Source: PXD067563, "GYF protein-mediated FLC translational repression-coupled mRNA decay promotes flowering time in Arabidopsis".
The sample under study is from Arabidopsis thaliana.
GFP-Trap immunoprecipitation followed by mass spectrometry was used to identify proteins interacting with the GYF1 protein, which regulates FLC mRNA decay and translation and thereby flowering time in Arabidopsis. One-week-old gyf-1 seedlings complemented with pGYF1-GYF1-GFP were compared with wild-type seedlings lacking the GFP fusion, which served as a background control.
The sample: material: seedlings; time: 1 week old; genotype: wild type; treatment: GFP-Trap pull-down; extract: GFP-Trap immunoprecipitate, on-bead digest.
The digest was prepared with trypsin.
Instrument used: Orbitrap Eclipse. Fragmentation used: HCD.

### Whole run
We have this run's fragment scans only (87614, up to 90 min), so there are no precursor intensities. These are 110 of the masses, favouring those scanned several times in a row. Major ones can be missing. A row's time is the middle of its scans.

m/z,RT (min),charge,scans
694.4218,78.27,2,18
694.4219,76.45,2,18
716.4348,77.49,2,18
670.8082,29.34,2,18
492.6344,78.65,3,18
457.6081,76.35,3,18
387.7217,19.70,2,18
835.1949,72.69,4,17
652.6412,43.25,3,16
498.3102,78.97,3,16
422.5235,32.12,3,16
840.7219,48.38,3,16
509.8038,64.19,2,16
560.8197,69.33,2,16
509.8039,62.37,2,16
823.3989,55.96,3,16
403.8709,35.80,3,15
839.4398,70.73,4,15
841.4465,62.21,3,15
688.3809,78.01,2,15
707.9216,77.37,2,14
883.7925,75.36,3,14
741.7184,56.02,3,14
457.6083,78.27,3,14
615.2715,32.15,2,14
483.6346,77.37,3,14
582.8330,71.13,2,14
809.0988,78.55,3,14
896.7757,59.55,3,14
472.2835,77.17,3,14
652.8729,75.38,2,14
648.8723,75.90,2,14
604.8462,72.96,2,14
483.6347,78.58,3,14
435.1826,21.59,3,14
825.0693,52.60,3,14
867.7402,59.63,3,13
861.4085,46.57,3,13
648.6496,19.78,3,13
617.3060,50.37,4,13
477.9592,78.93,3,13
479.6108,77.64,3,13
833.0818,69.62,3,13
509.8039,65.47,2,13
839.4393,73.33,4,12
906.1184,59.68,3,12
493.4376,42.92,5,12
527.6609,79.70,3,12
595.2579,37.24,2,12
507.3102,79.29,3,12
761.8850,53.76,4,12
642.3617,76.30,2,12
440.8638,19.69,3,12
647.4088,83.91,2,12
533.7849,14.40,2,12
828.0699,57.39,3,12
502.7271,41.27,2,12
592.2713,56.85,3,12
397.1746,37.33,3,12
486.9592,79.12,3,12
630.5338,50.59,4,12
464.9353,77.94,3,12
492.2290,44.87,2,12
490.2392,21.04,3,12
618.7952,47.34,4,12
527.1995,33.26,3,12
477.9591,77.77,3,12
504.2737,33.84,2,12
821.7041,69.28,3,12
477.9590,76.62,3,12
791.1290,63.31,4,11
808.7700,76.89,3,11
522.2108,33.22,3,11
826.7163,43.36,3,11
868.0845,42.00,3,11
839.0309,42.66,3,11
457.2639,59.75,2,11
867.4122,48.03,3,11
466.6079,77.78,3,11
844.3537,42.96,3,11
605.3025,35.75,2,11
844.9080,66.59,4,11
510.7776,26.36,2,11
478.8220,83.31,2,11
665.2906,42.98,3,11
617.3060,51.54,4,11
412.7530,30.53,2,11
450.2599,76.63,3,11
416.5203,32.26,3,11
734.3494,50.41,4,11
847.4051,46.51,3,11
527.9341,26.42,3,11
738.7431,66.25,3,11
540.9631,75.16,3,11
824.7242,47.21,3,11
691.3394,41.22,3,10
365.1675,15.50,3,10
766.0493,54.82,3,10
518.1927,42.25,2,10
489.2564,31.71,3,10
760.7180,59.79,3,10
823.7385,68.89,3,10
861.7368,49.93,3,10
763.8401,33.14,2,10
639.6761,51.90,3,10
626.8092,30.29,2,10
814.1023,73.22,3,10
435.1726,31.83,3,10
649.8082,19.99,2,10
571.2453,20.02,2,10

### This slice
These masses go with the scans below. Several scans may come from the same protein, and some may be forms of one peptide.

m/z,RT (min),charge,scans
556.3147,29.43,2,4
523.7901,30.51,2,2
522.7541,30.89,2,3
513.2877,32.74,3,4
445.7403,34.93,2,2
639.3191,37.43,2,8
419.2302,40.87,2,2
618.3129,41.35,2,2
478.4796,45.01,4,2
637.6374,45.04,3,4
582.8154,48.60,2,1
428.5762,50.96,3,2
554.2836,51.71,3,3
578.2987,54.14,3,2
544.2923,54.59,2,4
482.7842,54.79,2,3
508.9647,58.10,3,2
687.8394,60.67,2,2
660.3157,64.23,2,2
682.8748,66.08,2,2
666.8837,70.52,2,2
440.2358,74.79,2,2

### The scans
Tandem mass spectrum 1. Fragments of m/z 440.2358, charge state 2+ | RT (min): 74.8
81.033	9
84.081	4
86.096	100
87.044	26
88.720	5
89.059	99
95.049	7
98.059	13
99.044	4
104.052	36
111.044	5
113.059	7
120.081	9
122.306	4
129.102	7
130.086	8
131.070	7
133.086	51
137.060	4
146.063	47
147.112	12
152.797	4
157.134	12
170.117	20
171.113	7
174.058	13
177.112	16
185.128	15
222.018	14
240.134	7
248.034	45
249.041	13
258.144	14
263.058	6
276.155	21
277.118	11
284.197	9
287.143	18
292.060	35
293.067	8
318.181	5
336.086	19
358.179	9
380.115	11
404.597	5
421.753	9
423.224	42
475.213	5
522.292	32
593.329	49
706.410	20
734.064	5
Plausible peptides:
1) [Acetyl]-MLAVFEK, confident, 99%
Assigned peaks:
- 84.081: imm(K-NH3)
- 86.096: imm(L/I)
- 104.052: imm(M)
- 120.081: imm(F)
- 129.102: y1-H2O
- 130.086: y1-NH3
- 146.063: a1
- 147.112: y1
- 157.134: internal LA-CO
- 171.113: internal AV
- 174.058: b1
- 185.128: internal LA
- 258.144: y2-H2O
- 276.155: y2
- 277.118: internal FE
- 284.197: internal LAV
- 287.143: b2
- 318.181: internal AVF
- 358.179: b3
- 423.224: y3
- 522.292: y4
- 593.329: y5
- 706.410: y6

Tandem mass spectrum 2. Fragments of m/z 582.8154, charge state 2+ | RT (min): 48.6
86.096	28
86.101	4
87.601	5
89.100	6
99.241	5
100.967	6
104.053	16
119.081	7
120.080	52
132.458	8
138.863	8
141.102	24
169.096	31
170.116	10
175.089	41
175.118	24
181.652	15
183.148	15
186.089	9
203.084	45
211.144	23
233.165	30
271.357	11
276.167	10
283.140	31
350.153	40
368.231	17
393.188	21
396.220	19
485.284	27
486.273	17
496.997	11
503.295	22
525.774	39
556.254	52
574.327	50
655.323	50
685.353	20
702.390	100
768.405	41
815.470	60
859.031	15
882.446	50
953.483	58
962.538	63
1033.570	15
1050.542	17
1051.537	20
Plausible peptides:
1) MAFLQANITR, confident, 99%
Assigned peaks:
- 86.096: imm(L/I)
- 104.053: imm(M)
- 120.080: imm(F)
- 175.089: a2
- 175.118: y1
- 186.089: internal AN
- 203.084: b2
- 276.167: y2
- 350.153: b3
- 485.284: y4-H2O
- 486.273: y4-NH3
- 503.295: y4
- 574.327: y5
- 685.353: y6-NH3
- 702.390: y6
- 815.470: y7
- 962.538: y8
- 1033.570: y9

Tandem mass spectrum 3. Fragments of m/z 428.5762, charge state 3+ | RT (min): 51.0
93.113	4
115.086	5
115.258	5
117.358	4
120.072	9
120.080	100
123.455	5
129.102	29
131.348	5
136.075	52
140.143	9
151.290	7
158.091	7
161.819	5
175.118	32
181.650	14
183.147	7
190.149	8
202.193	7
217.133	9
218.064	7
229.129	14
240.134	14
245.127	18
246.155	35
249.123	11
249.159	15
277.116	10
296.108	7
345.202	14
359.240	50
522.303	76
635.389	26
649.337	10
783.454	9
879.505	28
Plausible peptides:
1) FEKPFLYLAR, confident, 99%
Assigned peaks:
- 120.080: imm(F)
- 136.075: imm(Y)
- 158.091: y1-NH3
- 175.118: y1
- 217.133: internal PF-CO
- 229.129: y2-NH3
- 245.127: internal PF
- 246.155: y2
- 249.123: a2
- 277.116: b2
- 359.240: y3
- 522.303: y4
- 635.389: y5
- 649.337: b5
- 879.505: y7

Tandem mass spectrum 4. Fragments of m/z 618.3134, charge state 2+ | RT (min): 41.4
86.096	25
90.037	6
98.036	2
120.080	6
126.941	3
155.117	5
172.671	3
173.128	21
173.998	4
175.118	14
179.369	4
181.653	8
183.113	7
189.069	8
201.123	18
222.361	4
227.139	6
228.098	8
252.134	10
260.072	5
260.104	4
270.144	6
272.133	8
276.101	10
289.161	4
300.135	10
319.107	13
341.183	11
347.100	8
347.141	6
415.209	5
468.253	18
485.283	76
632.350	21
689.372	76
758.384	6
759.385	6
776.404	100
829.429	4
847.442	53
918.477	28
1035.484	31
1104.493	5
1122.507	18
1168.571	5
Plausible peptides:
1) MGSIALQSWSR, probable, 95%
Assigned peaks:
- 86.096: imm(L/I)
- 175.118: y1
- 189.069: b2
- 276.101: b3
- 776.404: y6
- 829.429: y7-H2O
- 847.442: y7

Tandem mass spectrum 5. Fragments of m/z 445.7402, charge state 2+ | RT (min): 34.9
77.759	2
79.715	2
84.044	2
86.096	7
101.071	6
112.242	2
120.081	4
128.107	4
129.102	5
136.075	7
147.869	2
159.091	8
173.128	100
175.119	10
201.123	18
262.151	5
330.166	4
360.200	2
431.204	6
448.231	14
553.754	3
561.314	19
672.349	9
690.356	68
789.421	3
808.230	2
Plausible peptides:
1) TVEIWSR, confident, 99%
Assigned peaks:
- 84.044: imm(E-H2O)
- 86.096: imm(L/I)
- 159.091: imm(W)
- 173.128: a2
- 175.119: y1
- 201.123: b2
- 262.151: y2
- 330.166: b3
- 431.204: y3-NH3
- 448.231: y3
- 561.314: y4
- 672.349: y5-H2O
- 690.356: y5
- 789.421: y6

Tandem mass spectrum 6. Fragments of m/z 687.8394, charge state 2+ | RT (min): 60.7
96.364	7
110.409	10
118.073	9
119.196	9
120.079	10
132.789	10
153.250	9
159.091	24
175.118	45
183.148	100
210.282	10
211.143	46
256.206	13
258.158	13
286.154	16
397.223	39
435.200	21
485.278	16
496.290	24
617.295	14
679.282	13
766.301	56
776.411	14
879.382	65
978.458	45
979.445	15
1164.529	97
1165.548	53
Plausible peptides:
1) PIWVISEDMER, confident, 99%
Assigned peaks:
- 159.091: imm(W)
- 175.118: y1
- 183.148: a2
- 211.143: b2
- 286.154: y2-H2O
- 397.223: b3
- 435.200: y3
- 496.290: b4
- 766.301: y6
- 879.382: y7
- 978.458: y8
- 1164.529: y9

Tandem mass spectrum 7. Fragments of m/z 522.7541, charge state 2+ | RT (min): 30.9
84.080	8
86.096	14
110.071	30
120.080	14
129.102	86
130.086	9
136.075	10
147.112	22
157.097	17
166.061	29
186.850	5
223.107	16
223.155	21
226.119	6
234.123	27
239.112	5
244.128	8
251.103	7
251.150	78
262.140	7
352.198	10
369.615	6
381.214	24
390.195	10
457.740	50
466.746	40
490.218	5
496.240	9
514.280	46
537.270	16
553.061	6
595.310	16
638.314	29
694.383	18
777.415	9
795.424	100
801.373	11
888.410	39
Plausible peptides:
1) GVSYTFGADK, confident, 99%
Assigned peaks:
- 84.080: imm(K-NH3)
- 120.080: imm(F)
- 129.102: a2
- 130.086: y1-NH3
- 136.075: imm(Y)
- 147.112: y1
- 157.097: b2
- 226.119: b3-H2O
- 244.128: b3
- 262.140: y2
- 390.195: y4
- 537.270: y5
- 638.314: y6
- 801.373: y7
- 888.410: y8
Likely co-fragmented peptide: LHTVVDSFK [z=2] - b2 251.150, b3 352.198, y3 381.214, y4 496.240, y5 595.310, y7 795.424

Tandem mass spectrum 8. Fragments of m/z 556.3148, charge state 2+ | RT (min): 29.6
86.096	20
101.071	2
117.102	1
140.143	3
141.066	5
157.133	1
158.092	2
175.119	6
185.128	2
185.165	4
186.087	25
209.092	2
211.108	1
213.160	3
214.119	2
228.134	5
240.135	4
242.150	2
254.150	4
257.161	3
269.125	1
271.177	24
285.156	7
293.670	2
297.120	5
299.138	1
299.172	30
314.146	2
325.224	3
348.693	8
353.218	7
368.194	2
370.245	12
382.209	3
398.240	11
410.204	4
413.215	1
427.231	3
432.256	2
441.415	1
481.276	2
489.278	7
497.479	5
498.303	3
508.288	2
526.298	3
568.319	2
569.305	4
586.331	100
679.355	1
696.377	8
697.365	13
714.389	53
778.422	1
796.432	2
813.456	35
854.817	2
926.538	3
Plausible peptides:
1) QLGVNPQVTR, probable, 90%
Assigned peaks:
- 86.096: imm(L/I)
- 101.071: a1
- 158.092: y1-NH3
- 175.119: y1
- 214.119: internal VN
- 228.134: internal QV
- 242.150: b2
- 271.177: a3
- 299.172: b3
- 348.693: y6-H2O++
- 368.194: internal GVNP
- 370.245: a4
- 398.240: b4
- 427.231: y8-NH3++
- 696.377: y6-H2O
- 697.365: y6-NH3
- 714.389: y6
- 796.432: y7-NH3
- 813.456: y7

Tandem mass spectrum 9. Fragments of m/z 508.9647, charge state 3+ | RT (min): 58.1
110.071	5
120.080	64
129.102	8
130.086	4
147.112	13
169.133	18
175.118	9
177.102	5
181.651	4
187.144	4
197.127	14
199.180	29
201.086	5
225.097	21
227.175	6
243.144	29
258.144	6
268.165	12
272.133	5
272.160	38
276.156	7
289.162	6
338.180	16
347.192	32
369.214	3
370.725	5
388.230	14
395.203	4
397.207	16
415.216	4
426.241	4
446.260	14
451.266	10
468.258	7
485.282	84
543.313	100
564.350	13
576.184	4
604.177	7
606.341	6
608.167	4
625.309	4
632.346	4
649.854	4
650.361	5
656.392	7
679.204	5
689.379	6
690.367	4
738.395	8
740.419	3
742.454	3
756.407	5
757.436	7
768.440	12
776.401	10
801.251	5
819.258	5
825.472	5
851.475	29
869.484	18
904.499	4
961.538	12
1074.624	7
Plausible peptides:
1) LISHLGFTLPVAEK, confident, 99%
Assigned peaks:
- 110.071: imm(H)
- 120.080: imm(F)
- 129.102: y1-H2O
- 130.086: y1-NH3
- 147.112: y1
- 169.133: internal PV-CO
- 197.127: internal PV
- 199.180: a2
- 201.086: internal AE
- 225.097: internal SH
- 227.175: b2
- 258.144: y2-H2O
- 268.165: internal PVA
- 272.160: y5++
- 276.156: y2
- 338.180: internal ISH
- 347.192: y3
- 395.203: internal SHLG
- 397.207: internal PVAE
- 426.241: b8-H2O++
- 446.260: y4
- 451.266: b4
- 543.313: y5
- 564.350: b5
- 606.341: y11++
- 649.854: y12++
- 650.361: y12++ M+1
- 656.392: y6
- 740.419: y7-NH3
- 757.436: y7
- 768.440: b7
- 851.475: b8-H2O
- 869.484: b8
- 961.538: y9
- 1074.624: y10

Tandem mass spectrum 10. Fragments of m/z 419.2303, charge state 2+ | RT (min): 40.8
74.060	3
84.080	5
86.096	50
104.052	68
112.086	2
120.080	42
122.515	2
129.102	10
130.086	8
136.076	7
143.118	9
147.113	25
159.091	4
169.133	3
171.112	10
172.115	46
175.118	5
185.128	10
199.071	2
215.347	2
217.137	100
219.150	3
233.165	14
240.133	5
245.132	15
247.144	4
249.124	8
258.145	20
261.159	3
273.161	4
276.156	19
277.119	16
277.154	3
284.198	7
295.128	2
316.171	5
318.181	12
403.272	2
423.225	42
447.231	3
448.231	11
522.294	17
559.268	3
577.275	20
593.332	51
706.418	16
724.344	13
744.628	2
Against scan 1, the neutral mass is about 42.01 Da lighter. Shared peaks include that scan's y1, y2, y3, y4, y5 and y6. Moved by the same mass: scan 1's b2 to 245.132, b3 to 316.171.
Plausible peptides:
1) MLAVFEK, confident, 99%
Assigned peaks:
- 84.080: imm(K-NH3)
- 86.096: imm(L/I)
- 104.052: imm(M)
- 120.080: imm(F)
- 129.102: y1-H2O
- 130.086: y1-NH3
- 143.118: internal AV-CO
- 147.113: y1
- 171.112: internal AV
- 185.128: internal LA
- 217.137: a2
- 219.150: internal VF-CO
- 245.132: b2
- 247.144: internal VF
- 249.124: internal FE-CO
- 258.145: y2-H2O
- 276.156: y2
- 277.119: internal FE
- 284.198: internal LAV
- 316.171: b3
- 318.181: internal AVF
- 423.225: y3
- 522.294: y4
- 593.332: y5
- 706.418: y6

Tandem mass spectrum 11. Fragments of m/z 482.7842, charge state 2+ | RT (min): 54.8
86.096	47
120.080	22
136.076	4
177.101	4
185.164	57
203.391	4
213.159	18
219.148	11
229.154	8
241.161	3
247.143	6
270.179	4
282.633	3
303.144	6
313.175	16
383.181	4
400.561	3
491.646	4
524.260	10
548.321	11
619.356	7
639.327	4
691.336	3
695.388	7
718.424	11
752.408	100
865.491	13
Plausible peptides:
1) VLGFYRPL, confident, 99%
Assigned peaks:
- 86.096: imm(L/I)
- 120.080: imm(F)
- 136.076: imm(Y)
- 185.164: a2
- 213.159: b2
- 229.154: y2
- 270.179: b3
- 524.260: internal GFYR
- 548.321: y4
- 695.388: y5
- 752.408: y6
- 865.491: y7

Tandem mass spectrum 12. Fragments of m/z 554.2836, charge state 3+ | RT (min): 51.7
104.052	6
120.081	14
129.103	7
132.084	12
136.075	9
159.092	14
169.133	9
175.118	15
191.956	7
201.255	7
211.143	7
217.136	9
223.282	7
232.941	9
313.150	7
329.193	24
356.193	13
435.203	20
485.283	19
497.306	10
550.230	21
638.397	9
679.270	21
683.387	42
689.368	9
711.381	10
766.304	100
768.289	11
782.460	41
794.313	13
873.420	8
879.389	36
Relative to scan 6, the neutral mass is about 286.16 Da heavier. Recurring here: scan 6's y1, y3, y6 and y7. Shifted by that mass: scan 6's b2 to 497.306 (b5 here), b3 to 683.387 (b6 here), b4 to 782.460 (b7 here).
Plausible peptides:
1) TGKPIWVISEDMER, confident, 99%
Assigned peaks:
- 104.052: imm(M)
- 159.092: imm(W)
- 175.118: y1
- 211.143: internal PI
- 435.203: y3
- 497.306: b5
- 550.230: y4
- 679.270: y5
- 683.387: b6
- 766.304: y6
- 782.460: b7
- 879.389: y7

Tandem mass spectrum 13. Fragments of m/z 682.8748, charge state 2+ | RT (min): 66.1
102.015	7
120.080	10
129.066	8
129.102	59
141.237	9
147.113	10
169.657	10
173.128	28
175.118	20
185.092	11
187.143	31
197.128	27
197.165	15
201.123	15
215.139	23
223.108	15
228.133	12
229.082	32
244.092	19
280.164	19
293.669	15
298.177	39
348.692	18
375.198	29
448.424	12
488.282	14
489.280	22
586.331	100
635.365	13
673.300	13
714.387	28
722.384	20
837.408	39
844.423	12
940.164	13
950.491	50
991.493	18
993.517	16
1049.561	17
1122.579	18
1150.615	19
Plausible peptides:
1) ITTVLDSFLNNK, confident, 99%
Assigned peaks:
- 120.080: imm(F)
- 129.102: y1-H2O
- 147.113: y1
- 187.143: a2
- 197.128: b2-H2O
- 215.139: b2
- 298.177: b3-H2O
- 375.198: y3
- 488.282: y4
- 722.384: y6
- 837.408: y7
- 950.491: y8
- 1049.561: y9
- 1150.615: y10

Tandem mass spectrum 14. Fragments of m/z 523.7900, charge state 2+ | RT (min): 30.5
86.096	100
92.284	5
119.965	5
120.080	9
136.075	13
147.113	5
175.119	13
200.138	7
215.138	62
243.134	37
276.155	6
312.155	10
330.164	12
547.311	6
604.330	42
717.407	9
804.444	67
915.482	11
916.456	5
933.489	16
Plausible peptides:
1) IESIGGTLEK, confident, 99%
Assigned peaks:
- 86.096: imm(L/I)
- 147.113: y1
- 215.138: a2
- 243.134: b2
- 276.155: y2
- 312.155: b3-H2O
- 330.164: b3
- 547.311: y5
- 604.330: y6
- 717.407: y7
- 804.444: y8
- 915.482: y9-H2O
- 916.456: y9-NH3
- 933.489: y9

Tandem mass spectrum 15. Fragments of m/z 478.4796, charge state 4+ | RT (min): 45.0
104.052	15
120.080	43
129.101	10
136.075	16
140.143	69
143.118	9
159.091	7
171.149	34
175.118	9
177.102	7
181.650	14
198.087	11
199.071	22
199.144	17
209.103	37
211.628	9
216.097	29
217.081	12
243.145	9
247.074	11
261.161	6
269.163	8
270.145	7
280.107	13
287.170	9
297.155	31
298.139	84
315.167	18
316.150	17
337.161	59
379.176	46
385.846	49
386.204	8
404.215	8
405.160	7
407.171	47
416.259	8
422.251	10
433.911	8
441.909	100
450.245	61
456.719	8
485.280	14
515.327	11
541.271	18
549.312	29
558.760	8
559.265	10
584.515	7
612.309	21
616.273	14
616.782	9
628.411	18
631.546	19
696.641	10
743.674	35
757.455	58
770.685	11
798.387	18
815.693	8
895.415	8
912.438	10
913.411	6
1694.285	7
Plausible peptides:
1) AHQLVMDGFNWAHEQK, confident, 99%
Assigned peaks:
- 104.052: imm(M)
- 120.080: imm(F)
- 129.101: y1-H2O
- 159.091: imm(W)
- 209.103: b2
- 337.161: b3
- 386.204: y3-H2O
- 404.215: y3
- 422.251: a4
- 450.245: b4
- 456.719: y7++
- 541.271: y4
- 549.312: b5
- 558.760: y9++
- 559.265: y9++ M+1
- 612.309: y5
- 616.273: y10++
- 798.387: y6
- 912.438: y7

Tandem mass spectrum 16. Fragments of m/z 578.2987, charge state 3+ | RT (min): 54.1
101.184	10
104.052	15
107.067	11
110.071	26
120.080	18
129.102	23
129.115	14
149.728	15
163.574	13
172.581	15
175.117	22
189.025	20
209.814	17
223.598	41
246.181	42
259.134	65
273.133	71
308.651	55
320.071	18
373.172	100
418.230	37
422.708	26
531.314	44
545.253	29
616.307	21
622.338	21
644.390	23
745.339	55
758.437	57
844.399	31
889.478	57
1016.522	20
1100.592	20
Plausible peptides:
1) HGHNVAEVMNLIGDVK, confident, 99%
Assigned peaks:
- 104.052: imm(M)
- 110.071: imm(H)
- 129.102: y1-H2O
- 223.598: b4++
- 246.181: y2
- 273.133: b5++
- 308.651: b6++
- 373.172: b7++
- 418.230: y4
- 422.708: b8++
- 531.314: y5
- 545.253: b5
- 644.390: y6
- 745.339: b7
- 758.437: y7
- 844.399: b8
- 889.478: y8

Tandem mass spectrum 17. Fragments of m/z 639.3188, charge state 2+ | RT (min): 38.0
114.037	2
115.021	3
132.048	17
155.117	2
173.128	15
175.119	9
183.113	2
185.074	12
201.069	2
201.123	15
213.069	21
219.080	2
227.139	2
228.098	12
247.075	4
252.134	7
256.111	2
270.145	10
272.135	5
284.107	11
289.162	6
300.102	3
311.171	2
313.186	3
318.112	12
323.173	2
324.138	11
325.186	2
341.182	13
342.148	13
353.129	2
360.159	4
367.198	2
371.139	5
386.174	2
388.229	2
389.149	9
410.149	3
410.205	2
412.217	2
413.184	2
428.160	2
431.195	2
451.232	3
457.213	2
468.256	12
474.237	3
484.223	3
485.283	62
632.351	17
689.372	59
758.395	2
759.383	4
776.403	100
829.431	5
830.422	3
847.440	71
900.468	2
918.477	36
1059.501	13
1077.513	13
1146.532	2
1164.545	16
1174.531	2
Compared with scan 4, this peptide measures about 42.01 Da heavier. Shared peaks include that scan's y1, y6 and y7. Shifted by that mass: scan 4's b3 to 318.112.
Plausible peptides:
1) [Acetyl]-MGSIALQSWSR, confident, 99%
Assigned peaks:
- 175.119: y1
- 213.069: b2-H2O
- 300.102: b3-H2O
- 313.186: internal ALQ
- 318.112: b3
- 413.184: b4-H2O
- 431.195: b4
- 484.223: b5-H2O
- 758.395: y6-H2O
- 759.383: y6-NH3
- 776.403: y6
- 829.431: y7-H2O
- 847.440: y7

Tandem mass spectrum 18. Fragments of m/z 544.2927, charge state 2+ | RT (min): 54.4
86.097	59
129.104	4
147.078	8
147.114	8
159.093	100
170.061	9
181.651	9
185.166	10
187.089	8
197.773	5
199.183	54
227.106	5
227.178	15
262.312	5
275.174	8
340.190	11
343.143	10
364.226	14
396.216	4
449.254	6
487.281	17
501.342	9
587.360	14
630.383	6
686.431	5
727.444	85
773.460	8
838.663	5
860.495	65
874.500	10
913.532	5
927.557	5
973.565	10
Plausible peptides:
1) SSWPELLGAK, confident, 99%
Assigned peaks:
- 86.097: imm(L/I)
- 129.104: y1-H2O
- 147.078: a2
- 147.114: y1
- 159.093: imm(W)
- 227.106: internal PE
- 275.174: y3
- 340.190: internal PEL
- 343.143: b3-H2O
- 364.226: y7++
- 501.342: y5
- 630.383: y6
- 727.444: y7
- 913.532: y8
Likely co-fragmented peptide: LLSSVEALVR [z=2] - b2 227.178, y5 587.360, y6 686.431, y7 773.460, y8 860.495

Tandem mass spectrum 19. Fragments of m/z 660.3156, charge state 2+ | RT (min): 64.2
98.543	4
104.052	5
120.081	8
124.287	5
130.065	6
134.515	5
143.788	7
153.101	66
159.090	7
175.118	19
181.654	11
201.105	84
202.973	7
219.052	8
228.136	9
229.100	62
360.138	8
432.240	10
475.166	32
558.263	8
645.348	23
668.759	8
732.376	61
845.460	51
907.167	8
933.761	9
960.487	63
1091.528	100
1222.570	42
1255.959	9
Plausible peptides:
1) PMMDLSGWNLR, confident, 99%
Assigned peaks:
- 104.052: imm(M)
- 159.090: imm(W)
- 175.118: y1
- 201.105: a2
- 228.136: internal NL
- 229.100: b2
- 360.138: b3
- 475.166: b4
- 645.348: y5
- 732.376: y6
- 845.460: y7
- 960.487: y8
- 1091.528: y9
- 1222.570: y10

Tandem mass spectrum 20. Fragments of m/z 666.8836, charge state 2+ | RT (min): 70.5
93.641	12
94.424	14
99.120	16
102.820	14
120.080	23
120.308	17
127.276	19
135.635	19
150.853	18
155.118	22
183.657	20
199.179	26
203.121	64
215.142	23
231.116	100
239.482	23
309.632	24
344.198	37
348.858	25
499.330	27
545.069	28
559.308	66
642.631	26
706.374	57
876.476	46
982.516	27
Plausible peptides:
1) VMLIAVFPSVEK, probable, 90%
Assigned peaks:
- 120.080: imm(F)
- 203.121: a2
- 231.116: b2
- 344.198: b3
- 559.308: y5
- 706.374: y6
- 876.476: y8

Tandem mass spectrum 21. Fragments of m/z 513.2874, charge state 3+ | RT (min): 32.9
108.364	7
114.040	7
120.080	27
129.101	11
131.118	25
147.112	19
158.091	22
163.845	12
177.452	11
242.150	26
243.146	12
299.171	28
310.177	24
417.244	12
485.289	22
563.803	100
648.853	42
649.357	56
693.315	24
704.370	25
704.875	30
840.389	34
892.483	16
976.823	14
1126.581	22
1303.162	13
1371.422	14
Plausible peptides:
1) IQGIPHLRPSEYK, confident, 99%
Assigned peaks:
- 129.101: y1-H2O
- 147.112: y1
- 242.150: b2
- 299.171: b3
- 310.177: y2
- 563.803: y9++
- 648.853: y11++
- 649.357: y11++ M+1
- 704.370: y12-NH3++
- 704.875: y12-NH3++ M+1
- 892.483: y7

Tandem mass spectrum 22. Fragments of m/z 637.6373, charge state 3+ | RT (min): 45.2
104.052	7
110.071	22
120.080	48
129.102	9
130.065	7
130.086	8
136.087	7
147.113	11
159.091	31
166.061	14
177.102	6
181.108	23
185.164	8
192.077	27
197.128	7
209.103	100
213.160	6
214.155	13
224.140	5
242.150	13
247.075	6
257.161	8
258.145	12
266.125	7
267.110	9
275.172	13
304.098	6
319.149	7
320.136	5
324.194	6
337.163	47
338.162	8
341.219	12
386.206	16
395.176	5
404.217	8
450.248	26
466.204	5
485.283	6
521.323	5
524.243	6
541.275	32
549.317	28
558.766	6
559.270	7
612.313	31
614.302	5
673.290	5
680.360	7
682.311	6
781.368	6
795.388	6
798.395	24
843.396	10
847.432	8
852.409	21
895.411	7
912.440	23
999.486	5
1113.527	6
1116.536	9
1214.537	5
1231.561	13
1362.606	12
Same neutral mass as scan 15, in a different charge state and at about the same time. Shared peaks include scan 15's b4, b5, y3, y4, y5, y6, y7 and y9++.
Plausible peptides:
1) AHQLVMDGFNWAHEQK, confident, 99%
Assigned peaks:
- 104.052: imm(M)
- 110.071: imm(H)
- 120.080: imm(F)
- 129.102: y1-H2O
- 130.086: y1-NH3
- 147.113: y1
- 159.091: imm(W)
- 181.108: a2
- 185.164: internal LV-CO
- 209.103: b2
- 213.160: internal LV
- 214.155: internal QL-CO
- 242.150: internal QL
- 247.075: internal MD
- 257.161: y2-H2O
- 258.145: y2-NH3
- 266.125: internal HQ
- 267.110: internal HE
- 275.172: y2
- 304.098: internal MDG
- 319.149: b3-H2O
- 320.136: b3-NH3
- 337.163: b3
- 341.219: internal QLV
- 386.206: y3-H2O
- 404.217: y3
- 450.248: b4
- 466.204: internal AHEQ
- 521.323: a5
- 524.243: y4-NH3
- 541.275: y4
- 549.317: b5
- 558.766: y9++
- 559.270: y9++ M+1
- 612.313: y5
- 673.290: y11-NH3++
- 680.360: b6
- 781.368: y6-NH3
- 795.388: b7
- 798.395: y6
- 843.396: y14-NH3++
- 852.409: b8
- 895.411: y7-NH3
- 912.440: y7
- 999.486: b9
- 1113.527: b10
- 1116.536: y9
- 1214.537: y10-NH3
- 1231.561: y10
- 1362.606: y11

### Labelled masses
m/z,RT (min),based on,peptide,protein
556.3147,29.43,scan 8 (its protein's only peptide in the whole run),QLGVNPQVTR,At4g19520 (rests on one peptide)
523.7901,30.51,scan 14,IESIGGTLEK,Initiation factor 4F subunit (DUF1350) (Q9M236)
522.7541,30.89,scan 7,GVSYTFGADK,TOPP1 (or a close relative)
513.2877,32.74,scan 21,IQGIPHLRPSEYK,RPL34A
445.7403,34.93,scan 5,TVEIWSR,SEC31B
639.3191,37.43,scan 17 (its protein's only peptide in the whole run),[Acetyl]-MGSIALQSWSR,CAAX amino terminal protease family protein (A8MRZ2) (rests on one peptide)
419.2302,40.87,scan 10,MLAVFEK,DUF3700 domain-containing protein (A0A178U6D3)
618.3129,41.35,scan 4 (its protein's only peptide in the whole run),MGSIALQSWSR,CAAX amino terminal protease family protein (A8MRZ2) (rests on one peptide)
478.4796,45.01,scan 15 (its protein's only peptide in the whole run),AHQLVMDGFNWAHEQK,PP2A4 (rests on one peptide)
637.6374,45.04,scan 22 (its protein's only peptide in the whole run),AHQLVMDGFNWAHEQK,PP2A4 (rests on one peptide)
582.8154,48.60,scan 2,MAFLQANITR,TOC75-3
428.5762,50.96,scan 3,FEKPFLYLAR,RAN1 (or a close relative)
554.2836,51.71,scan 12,TGKPIWVISEDMER,clpP1
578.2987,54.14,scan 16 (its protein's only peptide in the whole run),HGHNVAEVMNLIGDVK,PRS2 (or a close relative) (rests on one peptide)
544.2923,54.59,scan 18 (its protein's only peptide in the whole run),SSWPELLGAK,UPI (rests on one peptide)
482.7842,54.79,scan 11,VLGFYRPL,SNAT2
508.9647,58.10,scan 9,LISHLGFTLPVAEK,SEC31B
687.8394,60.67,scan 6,PIWVISEDMER,clpP1
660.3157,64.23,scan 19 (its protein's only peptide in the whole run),PMMDLSGWNLR,Regulator of chromosome condensation (RCC1) family protein (F4HQZ1) (rests on one peptide)
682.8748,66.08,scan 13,ITTVLDSFLNNK,AT5g01210/F7J8_190 (Q9LFB5)
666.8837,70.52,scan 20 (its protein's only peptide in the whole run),VMLIAVFPSVEK,PSA3 (rests on one peptide)
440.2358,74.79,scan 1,[Acetyl]-MLAVFEK,DUF3700 domain-containing protein (A0A178U6D3)

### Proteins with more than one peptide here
- Scans 5 and 9: 2 peptides of Protein transport protein SEC31 homolog B (SEC31B, Q8L611). These scans cover residues 460-473 and 693-699 of its 1104 residues.
- Scans 6 and 12: 2 peptides of Chloroplastic ATP-dependent Clp protease proteolytic subunit 1 (clpP1, P56772). These scans cover residues 162-175 of its 196 residues.